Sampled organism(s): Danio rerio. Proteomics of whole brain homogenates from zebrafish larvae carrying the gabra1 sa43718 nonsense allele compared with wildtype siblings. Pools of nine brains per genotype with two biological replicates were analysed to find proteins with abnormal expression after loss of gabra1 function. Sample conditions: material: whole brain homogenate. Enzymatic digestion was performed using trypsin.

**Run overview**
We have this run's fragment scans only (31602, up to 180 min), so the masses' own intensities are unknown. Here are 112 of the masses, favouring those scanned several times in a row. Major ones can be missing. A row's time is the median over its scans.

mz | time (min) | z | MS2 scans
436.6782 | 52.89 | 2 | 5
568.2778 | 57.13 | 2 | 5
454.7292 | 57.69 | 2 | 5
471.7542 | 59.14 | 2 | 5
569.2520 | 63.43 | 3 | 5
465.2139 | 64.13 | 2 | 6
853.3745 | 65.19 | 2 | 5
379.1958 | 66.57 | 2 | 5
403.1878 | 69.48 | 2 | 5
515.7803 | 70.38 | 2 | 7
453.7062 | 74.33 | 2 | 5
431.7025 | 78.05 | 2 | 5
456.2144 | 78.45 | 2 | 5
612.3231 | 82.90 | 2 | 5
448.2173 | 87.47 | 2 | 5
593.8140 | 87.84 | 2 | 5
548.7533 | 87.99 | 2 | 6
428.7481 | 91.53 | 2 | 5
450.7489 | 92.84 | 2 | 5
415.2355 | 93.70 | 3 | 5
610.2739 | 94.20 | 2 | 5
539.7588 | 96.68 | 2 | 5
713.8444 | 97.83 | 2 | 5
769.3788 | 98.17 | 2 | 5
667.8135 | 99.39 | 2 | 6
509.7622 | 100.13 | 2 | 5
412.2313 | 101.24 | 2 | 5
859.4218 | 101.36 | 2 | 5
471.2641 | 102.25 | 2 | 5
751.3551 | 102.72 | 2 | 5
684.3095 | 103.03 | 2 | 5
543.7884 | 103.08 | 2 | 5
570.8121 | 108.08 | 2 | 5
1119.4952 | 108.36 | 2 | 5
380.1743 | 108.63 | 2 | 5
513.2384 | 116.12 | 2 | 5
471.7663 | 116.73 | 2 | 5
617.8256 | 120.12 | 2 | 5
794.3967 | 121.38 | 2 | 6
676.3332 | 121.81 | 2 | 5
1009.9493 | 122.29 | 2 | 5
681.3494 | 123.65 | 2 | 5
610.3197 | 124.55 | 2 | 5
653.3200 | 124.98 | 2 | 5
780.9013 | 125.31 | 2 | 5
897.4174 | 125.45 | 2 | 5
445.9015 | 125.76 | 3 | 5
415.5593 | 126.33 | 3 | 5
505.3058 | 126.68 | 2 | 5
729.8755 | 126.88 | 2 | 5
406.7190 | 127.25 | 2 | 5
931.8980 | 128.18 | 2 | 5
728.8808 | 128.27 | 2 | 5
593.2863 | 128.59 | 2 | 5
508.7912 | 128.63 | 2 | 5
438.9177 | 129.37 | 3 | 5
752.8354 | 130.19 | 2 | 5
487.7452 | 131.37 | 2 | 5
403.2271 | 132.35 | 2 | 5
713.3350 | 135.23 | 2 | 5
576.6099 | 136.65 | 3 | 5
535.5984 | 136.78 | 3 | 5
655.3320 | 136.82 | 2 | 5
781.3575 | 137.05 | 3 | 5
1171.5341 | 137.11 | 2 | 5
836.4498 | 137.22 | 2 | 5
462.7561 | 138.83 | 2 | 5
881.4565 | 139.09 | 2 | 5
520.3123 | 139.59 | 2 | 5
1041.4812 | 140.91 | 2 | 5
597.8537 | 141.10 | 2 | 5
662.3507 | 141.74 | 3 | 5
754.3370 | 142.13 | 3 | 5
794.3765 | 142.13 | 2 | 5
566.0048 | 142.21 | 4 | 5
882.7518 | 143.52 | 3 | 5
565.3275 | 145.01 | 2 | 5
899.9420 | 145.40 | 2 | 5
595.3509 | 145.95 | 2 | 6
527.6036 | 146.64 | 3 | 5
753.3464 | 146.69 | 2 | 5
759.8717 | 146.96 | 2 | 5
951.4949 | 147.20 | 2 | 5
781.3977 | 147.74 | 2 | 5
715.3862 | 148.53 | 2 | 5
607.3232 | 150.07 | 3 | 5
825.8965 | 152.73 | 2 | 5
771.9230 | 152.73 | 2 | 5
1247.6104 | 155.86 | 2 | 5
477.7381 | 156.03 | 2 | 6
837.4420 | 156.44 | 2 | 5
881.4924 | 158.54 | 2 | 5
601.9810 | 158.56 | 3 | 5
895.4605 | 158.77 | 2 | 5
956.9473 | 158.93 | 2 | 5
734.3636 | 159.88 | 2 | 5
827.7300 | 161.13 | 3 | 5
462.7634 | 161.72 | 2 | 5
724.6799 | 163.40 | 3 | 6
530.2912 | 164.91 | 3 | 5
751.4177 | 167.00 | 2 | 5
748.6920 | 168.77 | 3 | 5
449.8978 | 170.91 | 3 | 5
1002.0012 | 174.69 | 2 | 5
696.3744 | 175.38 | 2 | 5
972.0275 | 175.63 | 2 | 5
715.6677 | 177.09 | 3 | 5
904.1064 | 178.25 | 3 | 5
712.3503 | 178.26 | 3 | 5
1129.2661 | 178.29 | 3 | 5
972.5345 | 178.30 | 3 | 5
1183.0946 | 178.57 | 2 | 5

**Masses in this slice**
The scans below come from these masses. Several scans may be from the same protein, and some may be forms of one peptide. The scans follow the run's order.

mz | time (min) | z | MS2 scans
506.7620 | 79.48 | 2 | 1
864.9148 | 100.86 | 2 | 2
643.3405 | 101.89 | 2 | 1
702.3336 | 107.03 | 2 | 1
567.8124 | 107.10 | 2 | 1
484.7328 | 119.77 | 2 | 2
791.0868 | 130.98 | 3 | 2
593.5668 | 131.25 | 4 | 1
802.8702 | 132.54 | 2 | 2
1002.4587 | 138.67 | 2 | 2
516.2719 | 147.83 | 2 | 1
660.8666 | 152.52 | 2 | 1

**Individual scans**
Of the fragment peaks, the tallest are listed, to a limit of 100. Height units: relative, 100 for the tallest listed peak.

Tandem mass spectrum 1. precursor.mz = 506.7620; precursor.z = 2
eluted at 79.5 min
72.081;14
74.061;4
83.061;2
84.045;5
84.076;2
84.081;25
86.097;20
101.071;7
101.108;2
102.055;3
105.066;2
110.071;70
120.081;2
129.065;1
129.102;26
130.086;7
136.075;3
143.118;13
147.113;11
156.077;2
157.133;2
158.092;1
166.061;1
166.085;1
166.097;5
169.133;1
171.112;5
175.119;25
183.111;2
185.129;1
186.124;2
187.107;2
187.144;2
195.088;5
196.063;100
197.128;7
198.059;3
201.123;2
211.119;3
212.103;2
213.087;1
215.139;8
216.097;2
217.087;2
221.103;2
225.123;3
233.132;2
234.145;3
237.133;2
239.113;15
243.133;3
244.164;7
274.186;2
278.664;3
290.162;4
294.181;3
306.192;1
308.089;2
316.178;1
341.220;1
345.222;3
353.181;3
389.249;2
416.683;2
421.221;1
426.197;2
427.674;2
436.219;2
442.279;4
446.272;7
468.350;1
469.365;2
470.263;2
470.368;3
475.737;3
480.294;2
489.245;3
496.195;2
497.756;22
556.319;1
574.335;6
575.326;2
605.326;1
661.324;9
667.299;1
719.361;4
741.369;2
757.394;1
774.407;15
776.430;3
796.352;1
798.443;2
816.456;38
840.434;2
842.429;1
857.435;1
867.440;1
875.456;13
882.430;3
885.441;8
Best match: HTLSGLNDR
Confidence: 95%
Source protein: Uncharacterized protein isoform X1 (wu:fj22d03, A0A8M9PYS6)
Identified fragments:
  74.061 T immonium
  86.097 L/I immonium
  110.071 H immonium
  158.092 y1-NH3
  175.119 y1
  211.119 a2
  221.103 b2-H2O
  239.113 b2
  421.221 b4-H2O
  497.756 parent-H2O++
  661.324 y6
  774.407 y7
  875.456 y8

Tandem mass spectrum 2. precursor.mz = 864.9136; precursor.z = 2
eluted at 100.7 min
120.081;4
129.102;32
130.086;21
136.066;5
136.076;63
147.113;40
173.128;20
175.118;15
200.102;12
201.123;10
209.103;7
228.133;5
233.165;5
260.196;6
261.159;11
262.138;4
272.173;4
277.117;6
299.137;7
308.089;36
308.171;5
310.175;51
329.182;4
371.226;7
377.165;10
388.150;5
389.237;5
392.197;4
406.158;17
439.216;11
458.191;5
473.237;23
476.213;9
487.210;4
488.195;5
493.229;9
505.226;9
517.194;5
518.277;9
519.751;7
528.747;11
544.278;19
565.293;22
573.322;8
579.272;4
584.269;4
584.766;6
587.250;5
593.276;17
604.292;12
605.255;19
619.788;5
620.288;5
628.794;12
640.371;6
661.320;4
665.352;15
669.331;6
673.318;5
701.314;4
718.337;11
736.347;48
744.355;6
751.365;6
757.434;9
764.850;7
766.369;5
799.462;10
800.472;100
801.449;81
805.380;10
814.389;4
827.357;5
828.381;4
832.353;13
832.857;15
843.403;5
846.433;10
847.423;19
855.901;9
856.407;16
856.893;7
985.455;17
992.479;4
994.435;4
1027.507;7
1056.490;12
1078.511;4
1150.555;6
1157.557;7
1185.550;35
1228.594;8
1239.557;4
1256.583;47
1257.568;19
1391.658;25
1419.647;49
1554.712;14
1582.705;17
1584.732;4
Best match: TVQQNREEAEAYYK
Confidence: 99%
Source protein: Uncharacterized protein isoform X1 (wu:fj22d03, A0A8M9PYS6)
Identified fragments:
  129.102 y1-H2O
  130.086 y1-NH3
  136.076 Y immonium
  147.113 y1
  173.128 a2
  201.123 b2
  228.133 int(VQ)
  310.175 y2
  329.182 b3
  473.237 y3
  519.751 b9-H2O++
  528.747 b9++
  544.278 y4
  584.269 b10-H2O++
  584.766 b10-NH3++
  593.276 b10++
  619.788 b11-H2O++
  620.288 b11-NH3++
  628.794 b11++
  673.318 y5
  701.314 b12-H2O++
  744.355 y6
  764.850 y12++
  805.380 y13-H2O++
  814.389 y13++
  855.901 parent-H2O++
  856.407 parent-NH3++
  985.455 b8
  1056.490 b9
  1157.557 a10
  1185.550 b10
  1228.594 a11
  1239.557 b11-NH3
  1256.583 b11
  1391.658 a12
  1419.647 b12
  1554.712 a13
  1582.705 b13

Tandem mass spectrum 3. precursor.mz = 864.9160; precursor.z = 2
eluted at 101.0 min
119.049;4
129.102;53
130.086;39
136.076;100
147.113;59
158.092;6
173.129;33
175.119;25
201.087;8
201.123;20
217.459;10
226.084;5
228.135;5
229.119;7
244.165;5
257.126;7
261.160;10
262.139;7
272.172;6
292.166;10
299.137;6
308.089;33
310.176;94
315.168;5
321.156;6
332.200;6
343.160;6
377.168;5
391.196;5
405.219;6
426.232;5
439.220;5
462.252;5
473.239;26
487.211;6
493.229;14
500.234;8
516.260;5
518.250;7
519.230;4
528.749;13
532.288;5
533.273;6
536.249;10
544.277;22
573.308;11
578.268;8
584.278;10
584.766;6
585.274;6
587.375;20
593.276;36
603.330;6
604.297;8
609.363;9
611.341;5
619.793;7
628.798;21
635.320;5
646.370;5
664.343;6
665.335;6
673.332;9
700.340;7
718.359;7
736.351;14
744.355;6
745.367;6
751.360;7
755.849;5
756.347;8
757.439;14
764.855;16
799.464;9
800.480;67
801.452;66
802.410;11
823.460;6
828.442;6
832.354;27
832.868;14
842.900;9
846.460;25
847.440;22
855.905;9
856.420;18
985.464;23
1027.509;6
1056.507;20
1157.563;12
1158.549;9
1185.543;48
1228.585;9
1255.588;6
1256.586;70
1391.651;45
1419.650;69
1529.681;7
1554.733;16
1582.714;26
The same precursor as scan 2 and at about the same time. Recurring here: scan 2's b12, b13, y1, y2, y3, y4, y6 and y12++.
Best match: TVQQNREEAEAYYK
Confidence: 99%
Source protein: Uncharacterized protein isoform X1 (wu:fj22d03, A0A8M9PYS6)
Identified fragments:
  129.102 y1-H2O
  130.086 y1-NH3
  136.076 Y immonium
  147.113 y1
  173.129 a2
  201.087 int(EA)
  201.123 b2
  228.135 int(VQ)
  257.126 int(QQ)
  292.166 y2-H2O
  310.176 y2
  473.239 y3
  544.277 y4
  584.278 b10-H2O++
  584.766 b10-NH3++
  593.276 b10++
  619.793 b11-H2O++
  628.798 b11++
  744.355 y6
  755.849 y12-H2O++
  756.347 y12-NH3++
  764.855 y12++
  855.905 parent-H2O++
  856.420 b7
  985.464 b8
  1056.507 b9
  1158.549 y9
  1185.543 b10
  1228.585 a11
  1256.586 b11
  1391.651 a12
  1419.650 b12
  1582.714 b13

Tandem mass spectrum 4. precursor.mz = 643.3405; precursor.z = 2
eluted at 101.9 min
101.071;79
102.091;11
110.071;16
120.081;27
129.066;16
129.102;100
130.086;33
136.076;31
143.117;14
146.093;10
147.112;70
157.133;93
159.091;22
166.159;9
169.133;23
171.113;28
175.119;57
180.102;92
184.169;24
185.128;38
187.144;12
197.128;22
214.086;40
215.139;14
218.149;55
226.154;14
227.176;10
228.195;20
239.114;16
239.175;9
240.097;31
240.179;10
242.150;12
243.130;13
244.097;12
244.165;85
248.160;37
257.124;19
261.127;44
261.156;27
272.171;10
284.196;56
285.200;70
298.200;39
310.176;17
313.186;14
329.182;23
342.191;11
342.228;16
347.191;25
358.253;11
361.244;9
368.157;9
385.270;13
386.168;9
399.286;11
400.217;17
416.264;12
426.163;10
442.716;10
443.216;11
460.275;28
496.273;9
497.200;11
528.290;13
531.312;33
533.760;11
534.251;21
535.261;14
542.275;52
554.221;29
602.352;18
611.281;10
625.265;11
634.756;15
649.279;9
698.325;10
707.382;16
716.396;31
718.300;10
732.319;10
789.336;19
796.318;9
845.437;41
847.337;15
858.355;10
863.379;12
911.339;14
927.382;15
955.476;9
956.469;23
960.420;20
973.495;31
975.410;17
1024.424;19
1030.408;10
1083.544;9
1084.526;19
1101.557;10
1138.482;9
Best match: ALQQENAALEAK
Confidence: 99%
Source protein: Uncharacterized protein isoform X1 (wu:fj22d03, A0A8M9PYS6)
Identified fragments:
  101.071 Q immonium
  129.102 y1-H2O
  130.086 y1-NH3
  147.112 y1
  157.133 a2
  185.128 b2
  218.149 y2
  257.124 int(NAA)
  313.186 b3
  329.182 y3-H2O
  347.191 y3
  368.157 int(QQE-H2O)
  386.168 int(QQE)
  460.275 y4
  531.312 y5
  542.275 y10-H2O++
  602.352 y6
  716.396 y7
  845.437 y8
  955.476 y9-H2O
  956.469 y9-NH3
  973.495 y9
  1083.544 y10-H2O
  1084.526 y10-NH3
  1101.557 y10
Likely also present: LM(+15.99)LDM(+15.99)DGTDNK [z=2] - b2 261.127, y2 261.156, y5 534.251, y6 649.279, y7 796.318, y8 911.339, y9 1024.424

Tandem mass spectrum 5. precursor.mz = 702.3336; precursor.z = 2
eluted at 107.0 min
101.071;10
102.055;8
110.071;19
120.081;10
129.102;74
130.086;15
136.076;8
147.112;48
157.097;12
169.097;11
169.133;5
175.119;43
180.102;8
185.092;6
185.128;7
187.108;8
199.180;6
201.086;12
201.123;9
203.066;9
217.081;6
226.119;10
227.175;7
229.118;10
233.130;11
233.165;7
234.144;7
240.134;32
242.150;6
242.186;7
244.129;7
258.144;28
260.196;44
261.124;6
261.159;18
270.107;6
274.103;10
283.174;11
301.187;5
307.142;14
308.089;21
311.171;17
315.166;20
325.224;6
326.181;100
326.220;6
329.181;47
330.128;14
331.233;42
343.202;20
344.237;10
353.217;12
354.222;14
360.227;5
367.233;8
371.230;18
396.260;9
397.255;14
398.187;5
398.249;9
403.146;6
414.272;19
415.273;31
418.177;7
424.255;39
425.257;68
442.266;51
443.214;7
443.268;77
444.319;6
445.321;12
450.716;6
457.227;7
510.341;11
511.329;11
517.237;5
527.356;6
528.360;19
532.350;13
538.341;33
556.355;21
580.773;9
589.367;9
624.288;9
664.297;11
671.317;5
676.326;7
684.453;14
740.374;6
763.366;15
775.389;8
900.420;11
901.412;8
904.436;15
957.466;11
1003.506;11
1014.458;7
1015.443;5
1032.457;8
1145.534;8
Best match: GVSPYHVVEEC(+57.02)K
Confidence: 99%
Source protein: Aspartyl aminopeptidase (dnpep, F1QRP8)
Identified fragments:
  102.055 E immonium
  110.071 H immonium
  129.102 a2
  130.086 y1-NH3
  136.076 Y immonium
  147.112 y1
  157.097 b2
  226.119 b3-H2O
  244.129 b3
  307.142 y2
  418.177 y3-H2O
  450.716 y7++
  580.773 y9++
  624.288 y10++
  664.297 y5
  740.374 b7
  763.366 y6
  900.420 y7

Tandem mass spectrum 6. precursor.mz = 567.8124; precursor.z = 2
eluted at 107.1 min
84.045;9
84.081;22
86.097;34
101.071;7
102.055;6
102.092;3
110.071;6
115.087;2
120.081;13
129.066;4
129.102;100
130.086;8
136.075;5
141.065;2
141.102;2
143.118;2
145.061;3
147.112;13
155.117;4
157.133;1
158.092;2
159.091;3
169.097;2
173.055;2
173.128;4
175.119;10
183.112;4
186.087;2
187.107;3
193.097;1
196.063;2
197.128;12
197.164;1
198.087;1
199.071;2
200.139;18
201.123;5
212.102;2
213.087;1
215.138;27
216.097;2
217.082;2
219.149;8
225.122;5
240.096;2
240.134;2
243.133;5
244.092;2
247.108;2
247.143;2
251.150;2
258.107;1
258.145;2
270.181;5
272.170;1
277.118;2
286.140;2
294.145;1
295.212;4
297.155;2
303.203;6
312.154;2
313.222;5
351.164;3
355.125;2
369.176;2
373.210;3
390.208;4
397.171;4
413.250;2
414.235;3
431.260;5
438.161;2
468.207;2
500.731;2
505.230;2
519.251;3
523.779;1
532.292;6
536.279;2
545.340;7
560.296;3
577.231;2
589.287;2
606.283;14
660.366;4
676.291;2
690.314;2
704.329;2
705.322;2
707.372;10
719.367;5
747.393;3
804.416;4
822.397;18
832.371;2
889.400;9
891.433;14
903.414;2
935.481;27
Best match: AKLDFEQGVK
Confidence: 99%
Source protein: Uncharacterized protein isoform X1 (wu:fj22d03, A0A8M9PYS6)
Identified fragments:
  84.045 E-H2O immonium
  84.081 K-NH3 immonium
  86.097 L/I immonium
  101.071 Q immonium
  102.055 E immonium
  120.081 F immonium
  129.102 y1-H2O
  130.086 y1-NH3
  147.112 y1
  183.112 b2-NH3
  200.139 b2
  295.212 b3-H2O
  303.203 y3
  313.222 b3
  413.250 y4-H2O
  414.235 y4-NH3
  431.260 y4
  505.230 int(LDFE)
  523.779 y9-NH3++
  532.292 y9++
  560.296 y5
  707.372 y6
  822.397 y7
  935.481 y8
Likely also present: EIGDISESGAR [z=2] - y1 175.119, b2 243.133, y4 390.208, y5 519.251, y6 606.283, y7 719.367

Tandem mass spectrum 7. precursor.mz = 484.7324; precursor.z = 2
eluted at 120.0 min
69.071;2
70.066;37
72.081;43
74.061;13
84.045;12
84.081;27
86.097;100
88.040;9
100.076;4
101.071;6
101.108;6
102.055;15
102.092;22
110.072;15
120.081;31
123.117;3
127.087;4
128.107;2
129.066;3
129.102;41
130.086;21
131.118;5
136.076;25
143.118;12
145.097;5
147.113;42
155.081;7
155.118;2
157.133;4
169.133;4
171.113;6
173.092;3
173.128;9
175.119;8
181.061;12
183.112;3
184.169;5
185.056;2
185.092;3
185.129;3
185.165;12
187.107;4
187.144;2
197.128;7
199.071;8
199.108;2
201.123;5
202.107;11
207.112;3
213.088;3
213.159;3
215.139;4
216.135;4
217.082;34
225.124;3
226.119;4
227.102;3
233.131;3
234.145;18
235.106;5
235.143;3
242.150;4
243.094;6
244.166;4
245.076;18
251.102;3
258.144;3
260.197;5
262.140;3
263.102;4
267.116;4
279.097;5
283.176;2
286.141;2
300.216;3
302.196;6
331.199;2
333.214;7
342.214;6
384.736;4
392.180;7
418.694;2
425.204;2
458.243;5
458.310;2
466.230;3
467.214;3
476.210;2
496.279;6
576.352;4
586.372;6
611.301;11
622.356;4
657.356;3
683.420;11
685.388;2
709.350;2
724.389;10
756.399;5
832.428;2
Best match: DELDYVSK
Confidence: 99%
Source protein: Uncharacterized protein isoform X1 (wu:fj22d03, A0A8M9PYS6)
Identified fragments:
  72.081 V immonium
  84.045 E-H2O immonium
  84.081 K-NH3 immonium
  86.097 L/I immonium
  88.040 a1
  101.108 K immonium
  102.055 E immonium
  129.102 y1-H2O
  130.086 y1-NH3
  136.076 Y immonium
  147.113 y1
  216.135 y2-H2O
  217.082 a2
  234.145 y2
  245.076 b2
  333.214 y3
  392.180 int(LDY)
  496.279 y4
  611.301 y5
  724.389 y6

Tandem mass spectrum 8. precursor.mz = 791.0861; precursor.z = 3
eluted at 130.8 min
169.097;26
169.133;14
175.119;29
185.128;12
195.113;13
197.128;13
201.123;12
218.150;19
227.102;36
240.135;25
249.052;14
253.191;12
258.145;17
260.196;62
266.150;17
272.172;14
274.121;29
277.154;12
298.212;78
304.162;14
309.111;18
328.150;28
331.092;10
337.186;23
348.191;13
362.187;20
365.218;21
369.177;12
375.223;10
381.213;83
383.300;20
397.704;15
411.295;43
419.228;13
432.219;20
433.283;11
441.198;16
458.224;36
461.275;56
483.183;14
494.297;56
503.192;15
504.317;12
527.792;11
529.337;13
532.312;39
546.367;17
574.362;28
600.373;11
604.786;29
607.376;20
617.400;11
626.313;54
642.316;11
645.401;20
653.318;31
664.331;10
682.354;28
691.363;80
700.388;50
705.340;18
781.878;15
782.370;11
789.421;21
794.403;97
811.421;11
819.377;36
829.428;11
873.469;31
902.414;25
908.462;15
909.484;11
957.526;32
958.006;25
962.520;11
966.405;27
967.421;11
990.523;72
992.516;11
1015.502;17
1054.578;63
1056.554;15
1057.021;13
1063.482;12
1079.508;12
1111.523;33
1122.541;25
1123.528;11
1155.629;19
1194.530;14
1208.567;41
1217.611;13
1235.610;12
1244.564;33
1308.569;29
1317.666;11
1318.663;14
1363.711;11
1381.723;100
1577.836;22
Best match: KEEAPAPAPVPETPKEPEVDLK
Confidence: 99%
Source protein: Cardiac myosin light chain-1 (cmlc1, A0A8N7UZM3)
Identified fragments:
  240.135 b2-H2O
  258.145 b2
  260.196 y2
  266.150 int(PAP)
  328.150 int(PET)
  337.186 int(APAP)
  362.187 b7++
  365.218 int(PAPV)
  369.177 b3-H2O
  375.223 y3
  397.704 b8++
  441.198 b4-NH3
  458.224 b4
  527.792 y9++
  626.313 b6
  682.354 y12-H2O++
  691.363 y12++
  700.388 y6
  789.421 y14++
  794.403 b8
  811.421 y7-H2O
  829.428 y7
  873.469 y16++
  957.526 y8
  990.523 b10
  1054.578 y9
  1155.629 y10
  1317.666 b13
  1318.663 b13 isotope
  1363.711 y12-H2O
  1381.723 y12
  1577.836 y14

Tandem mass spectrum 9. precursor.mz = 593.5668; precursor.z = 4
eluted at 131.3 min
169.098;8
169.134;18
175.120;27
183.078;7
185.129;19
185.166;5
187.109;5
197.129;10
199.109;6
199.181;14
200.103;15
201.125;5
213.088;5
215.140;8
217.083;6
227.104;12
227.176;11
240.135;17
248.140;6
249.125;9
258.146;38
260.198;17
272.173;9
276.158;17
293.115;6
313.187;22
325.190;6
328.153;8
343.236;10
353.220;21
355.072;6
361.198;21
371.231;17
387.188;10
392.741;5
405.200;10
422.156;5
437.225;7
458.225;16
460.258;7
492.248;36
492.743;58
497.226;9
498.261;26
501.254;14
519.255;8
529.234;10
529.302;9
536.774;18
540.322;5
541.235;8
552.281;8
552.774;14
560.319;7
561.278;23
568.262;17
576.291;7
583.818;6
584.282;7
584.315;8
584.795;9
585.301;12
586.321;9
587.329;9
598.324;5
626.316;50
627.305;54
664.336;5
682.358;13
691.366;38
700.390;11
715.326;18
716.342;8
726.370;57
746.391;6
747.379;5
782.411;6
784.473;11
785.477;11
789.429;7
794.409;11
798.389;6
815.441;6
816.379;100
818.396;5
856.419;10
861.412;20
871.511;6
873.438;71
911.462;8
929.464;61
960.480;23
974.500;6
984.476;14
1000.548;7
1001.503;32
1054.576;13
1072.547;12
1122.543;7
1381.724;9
The same neutral mass as scan 8, in a different charge state and at about the same time. The peaks in common include scan 8's b6, b8, y2, y6, y9, y12, y12++ and y14++.
Best match: KEEAPAPAPVPETPKEPEVDLK
Confidence: 90%
Source protein: Cardiac myosin light chain-1 (cmlc1, A0A8N7UZM3)
Identified fragments:
  240.135 b2-H2O
  258.146 b2
  260.198 y2
  328.153 int(PET)
  387.188 b3
  437.225 b9-H2O++
  458.225 b4
  598.324 a6
  626.316 b6
  682.358 y12-H2O++
  691.366 y12++
  700.390 y6
  789.429 y14++
  794.409 b8
  1054.576 y9
  1381.724 y12
Likely also present: LAQFVEHWR [z=2] - y1 175.120, b2 185.129, b3 313.187, y2 361.198, b4 460.258, y3 498.261, y4 627.305, y5 726.370, y6 873.438, y7 1001.503

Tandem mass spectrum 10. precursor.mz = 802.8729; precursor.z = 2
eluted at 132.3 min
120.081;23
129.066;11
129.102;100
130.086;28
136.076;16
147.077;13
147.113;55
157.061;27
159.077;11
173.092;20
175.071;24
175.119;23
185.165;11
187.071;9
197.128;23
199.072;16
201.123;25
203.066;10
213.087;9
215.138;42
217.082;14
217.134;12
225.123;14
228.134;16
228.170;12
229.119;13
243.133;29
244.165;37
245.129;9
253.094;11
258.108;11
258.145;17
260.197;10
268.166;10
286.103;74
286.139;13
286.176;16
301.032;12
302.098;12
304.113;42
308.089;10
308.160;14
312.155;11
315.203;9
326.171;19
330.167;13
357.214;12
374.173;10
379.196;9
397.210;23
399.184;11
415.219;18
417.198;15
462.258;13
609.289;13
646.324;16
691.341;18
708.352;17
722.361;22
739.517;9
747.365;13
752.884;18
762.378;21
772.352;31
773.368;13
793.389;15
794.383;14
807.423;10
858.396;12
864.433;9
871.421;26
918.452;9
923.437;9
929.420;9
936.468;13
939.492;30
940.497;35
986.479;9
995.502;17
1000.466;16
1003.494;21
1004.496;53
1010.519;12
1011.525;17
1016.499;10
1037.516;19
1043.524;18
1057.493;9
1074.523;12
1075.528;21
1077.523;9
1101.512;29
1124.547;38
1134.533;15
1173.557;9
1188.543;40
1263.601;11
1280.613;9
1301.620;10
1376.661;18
Best match: SSELSTEVYM(+15.99)SEVK
Confidence: 99%
Source protein: DNA (cytosine-5)-methyltransferase (dnmt1, A0A8M6YUX4)
Identified fragments:
  129.102 y1-H2O
  130.086 y1-NH3
  136.076 Y immonium
  147.077 a2
  147.113 y1
  157.061 b2-H2O
  175.071 b2
  228.170 y2-H2O
  286.103 b3-H2O
  304.113 b3
  312.155 int(SEL-H2O)
  330.167 int(SEL)
  357.214 y3-H2O
  399.184 b4-H2O
  417.198 b4
  462.258 y4
  609.289 y5
  708.352 y6-CH4SO
  772.352 y6
  807.423 y7-CH4SO
  871.421 y7
  936.468 y8-CH4SO
  1000.466 y8
  1037.516 y9-CH4SO
  1101.512 y9
  1124.547 y10-CH4SO
  1188.543 y10
  1301.620 y11

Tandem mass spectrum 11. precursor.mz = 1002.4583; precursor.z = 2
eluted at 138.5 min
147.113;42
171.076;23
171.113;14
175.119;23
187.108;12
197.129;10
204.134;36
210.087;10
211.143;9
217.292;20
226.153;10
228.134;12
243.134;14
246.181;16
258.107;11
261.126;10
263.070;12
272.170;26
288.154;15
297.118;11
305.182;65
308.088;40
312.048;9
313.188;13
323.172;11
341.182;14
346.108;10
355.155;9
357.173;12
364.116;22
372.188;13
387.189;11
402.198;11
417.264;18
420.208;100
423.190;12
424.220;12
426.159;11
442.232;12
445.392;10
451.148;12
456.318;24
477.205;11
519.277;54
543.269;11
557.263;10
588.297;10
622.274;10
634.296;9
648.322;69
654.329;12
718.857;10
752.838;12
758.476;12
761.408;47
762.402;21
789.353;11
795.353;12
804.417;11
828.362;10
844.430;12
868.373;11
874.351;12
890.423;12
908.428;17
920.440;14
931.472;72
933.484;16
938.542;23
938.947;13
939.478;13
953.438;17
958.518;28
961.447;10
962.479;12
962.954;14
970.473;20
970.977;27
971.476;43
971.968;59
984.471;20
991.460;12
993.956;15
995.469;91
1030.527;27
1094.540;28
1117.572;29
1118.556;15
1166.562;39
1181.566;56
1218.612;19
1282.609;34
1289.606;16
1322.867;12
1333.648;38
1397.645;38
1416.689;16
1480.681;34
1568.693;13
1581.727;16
Best match: LGTSTM(+15.99)DTSVSM(+15.99)IEVDTGK
Confidence: 99%
Source protein: Uncharacterized protein isoform X1 (wu:fj22d03, A0A8M9PYS6)
Identified fragments:
  147.113 y1
  171.113 b2
  187.108 y2-NH3
  204.134 y2
  288.154 y3-NH3
  305.182 y3
  341.182 b4-H2O
  346.108 int(TM(+15.99)D-H2O)
  364.116 int(TM(+15.99)D)
  402.198 y4-H2O
  420.208 y4
  442.232 b5-H2O
  451.148 int(STM(+15.99)D)
  519.277 y5
  648.322 y6
  761.408 y7
  890.423 y8-H2O
  908.428 y8
  931.472 y9-CH4SO
  993.956 parent-NH3++
  995.469 y9
  1094.540 y10
  1117.572 y11-CH4SO
  1181.566 y11
  1282.609 y12
  1333.648 y13-CH4SO
  1397.645 y13
  1480.681 y14-CH4SO
  1581.727 y15-CH4SO

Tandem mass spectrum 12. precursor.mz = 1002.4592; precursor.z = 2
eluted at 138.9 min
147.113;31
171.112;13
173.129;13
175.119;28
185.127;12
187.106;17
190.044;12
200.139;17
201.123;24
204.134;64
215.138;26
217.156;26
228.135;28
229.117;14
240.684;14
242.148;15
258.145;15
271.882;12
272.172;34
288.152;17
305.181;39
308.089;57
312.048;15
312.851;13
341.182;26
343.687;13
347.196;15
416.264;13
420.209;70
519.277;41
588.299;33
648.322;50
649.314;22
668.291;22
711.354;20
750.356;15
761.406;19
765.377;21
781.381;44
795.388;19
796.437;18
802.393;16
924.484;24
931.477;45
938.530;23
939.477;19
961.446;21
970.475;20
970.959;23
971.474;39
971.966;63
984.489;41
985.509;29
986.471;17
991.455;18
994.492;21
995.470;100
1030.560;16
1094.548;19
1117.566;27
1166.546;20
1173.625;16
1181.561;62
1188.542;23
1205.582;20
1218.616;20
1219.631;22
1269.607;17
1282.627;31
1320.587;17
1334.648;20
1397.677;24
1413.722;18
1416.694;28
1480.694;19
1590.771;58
The same precursor as scan 11 and at about the same time. The peaks in common include that scan's y4, y5, y6, y7, y9, y10, y11 and y12.
Best match: LGTSTM(+15.99)DTSVSM(+15.99)IEVDTGK
Confidence: 99%
Source protein: Uncharacterized protein isoform X1 (wu:fj22d03, A0A8M9PYS6)
Identified fragments:
  147.113 y1
  171.112 b2
  187.106 y2-NH3
  204.134 y2
  288.152 y3-NH3
  305.181 y3
  341.182 b4-H2O
  420.209 y4
  519.277 y5
  648.322 y6
  761.406 y7
  931.477 y9-CH4SO
  991.455 b10-H2O
  995.470 y9
  1094.548 y10
  1117.566 y11-CH4SO
  1181.561 y11
  1218.616 y12-CH4SO
  1282.627 y12

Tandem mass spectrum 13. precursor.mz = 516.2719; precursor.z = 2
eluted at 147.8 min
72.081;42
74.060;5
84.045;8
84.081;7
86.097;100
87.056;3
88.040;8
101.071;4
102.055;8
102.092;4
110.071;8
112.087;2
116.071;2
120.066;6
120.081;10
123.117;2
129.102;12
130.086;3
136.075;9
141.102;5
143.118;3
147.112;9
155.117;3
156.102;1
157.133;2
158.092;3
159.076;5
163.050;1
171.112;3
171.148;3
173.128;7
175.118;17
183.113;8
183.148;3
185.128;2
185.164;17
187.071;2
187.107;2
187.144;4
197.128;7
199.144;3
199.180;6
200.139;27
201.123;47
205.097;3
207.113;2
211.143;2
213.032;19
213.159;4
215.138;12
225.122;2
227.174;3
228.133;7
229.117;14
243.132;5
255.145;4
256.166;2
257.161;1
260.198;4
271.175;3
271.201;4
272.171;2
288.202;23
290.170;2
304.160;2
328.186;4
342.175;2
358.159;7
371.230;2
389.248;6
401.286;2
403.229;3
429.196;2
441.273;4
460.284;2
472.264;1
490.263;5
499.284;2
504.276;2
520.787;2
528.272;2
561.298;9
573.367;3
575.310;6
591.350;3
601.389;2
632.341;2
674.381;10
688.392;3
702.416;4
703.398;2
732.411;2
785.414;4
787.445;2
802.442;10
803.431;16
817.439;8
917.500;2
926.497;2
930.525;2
Best match: DIELASDLR
Confidence: 99%
Source protein: Uncharacterized protein isoform X1 (wu:fj22d03, A0A8M9PYS6)
Identified fragments:
  84.045 E-H2O immonium
  86.097 L/I immonium
  88.040 a1
  102.055 E immonium
  112.087 R-NH3 immonium
  158.092 y1-NH3
  175.118 y1
  201.123 a2
  229.117 b2
  271.175 y2-NH3
  288.202 y2
  358.159 b3
  403.229 y3
  490.263 y4
  561.298 y5
  674.381 y6
  785.414 y7-H2O
  803.431 y7

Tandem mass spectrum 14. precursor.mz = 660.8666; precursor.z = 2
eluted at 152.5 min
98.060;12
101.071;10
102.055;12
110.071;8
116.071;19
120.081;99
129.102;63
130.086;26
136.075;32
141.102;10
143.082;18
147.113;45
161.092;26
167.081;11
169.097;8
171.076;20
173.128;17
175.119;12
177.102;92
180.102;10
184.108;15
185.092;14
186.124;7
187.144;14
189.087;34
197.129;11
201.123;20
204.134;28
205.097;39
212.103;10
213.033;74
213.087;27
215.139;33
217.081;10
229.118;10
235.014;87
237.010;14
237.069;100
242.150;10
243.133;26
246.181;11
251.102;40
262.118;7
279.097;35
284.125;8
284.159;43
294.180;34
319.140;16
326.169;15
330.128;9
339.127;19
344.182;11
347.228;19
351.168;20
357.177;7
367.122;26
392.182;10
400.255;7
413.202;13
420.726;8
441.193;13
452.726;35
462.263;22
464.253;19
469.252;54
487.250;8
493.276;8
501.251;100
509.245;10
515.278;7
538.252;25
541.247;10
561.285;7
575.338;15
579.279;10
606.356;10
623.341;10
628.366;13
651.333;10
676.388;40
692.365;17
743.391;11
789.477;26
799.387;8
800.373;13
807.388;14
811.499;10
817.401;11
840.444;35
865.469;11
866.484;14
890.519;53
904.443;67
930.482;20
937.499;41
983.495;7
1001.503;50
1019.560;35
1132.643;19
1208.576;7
Best match: STLETLTIDTVK
Confidence: 99%
Source protein: Uncharacterized protein isoform X1 (wu:fj22d03, A0A8M9PYS6)
Identified fragments:
  102.055 E immonium
  129.102 y1-H2O
  130.086 y1-NH3
  147.113 y1
  161.092 a2
  171.076 b2-H2O
  189.087 b2
  246.181 y2
  284.159 b3-H2O
  347.228 y3
  413.202 b4-H2O
  575.338 y5
  676.388 y6
  789.477 y7
  890.519 y8
  1019.560 y9
  1132.643 y10

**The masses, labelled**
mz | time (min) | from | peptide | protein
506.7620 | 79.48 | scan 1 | HTLSGLNDR | wu:fj22d03
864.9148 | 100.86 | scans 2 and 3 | TVQQNREEAEAYYK | wu:fj22d03
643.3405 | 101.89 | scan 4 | ALQQENAALEAK | wu:fj22d03
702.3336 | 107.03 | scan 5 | GVSPYHVVEEC(+57.02)K | dnpep
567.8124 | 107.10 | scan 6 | AKLDFEQGVK | wu:fj22d03
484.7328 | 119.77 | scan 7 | DELDYVSK | wu:fj22d03
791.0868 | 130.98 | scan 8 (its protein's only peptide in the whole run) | KEEAPAPAPVPETPKEPEVDLK | cmlc1 (rests on one peptide)
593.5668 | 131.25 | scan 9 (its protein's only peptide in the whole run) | KEEAPAPAPVPETPKEPEVDLK | cmlc1 (rests on one peptide)
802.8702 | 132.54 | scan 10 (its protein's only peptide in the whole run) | SSELSTEVYM(+15.99)SEVK | dnmt1 (rests on one peptide)
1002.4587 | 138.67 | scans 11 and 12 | LGTSTM(+15.99)DTSVSM(+15.99)IEVDTGK | wu:fj22d03
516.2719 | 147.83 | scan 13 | DIELASDLR | wu:fj22d03
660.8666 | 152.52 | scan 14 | STLETLTIDTVK | wu:fj22d03

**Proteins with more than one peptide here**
- Scans 1, 2, 3, 4, 6, 7, 11, 12, 13 and 14: 8 peptides of Uncharacterized protein isoform X1 (wu:fj22d03, A0A8M9PYS6). These scans cover residues 122-130, 140-151, 182-193, 210-219, 232-240, 252-259, 272-290 and 308-321 of its 505 residues.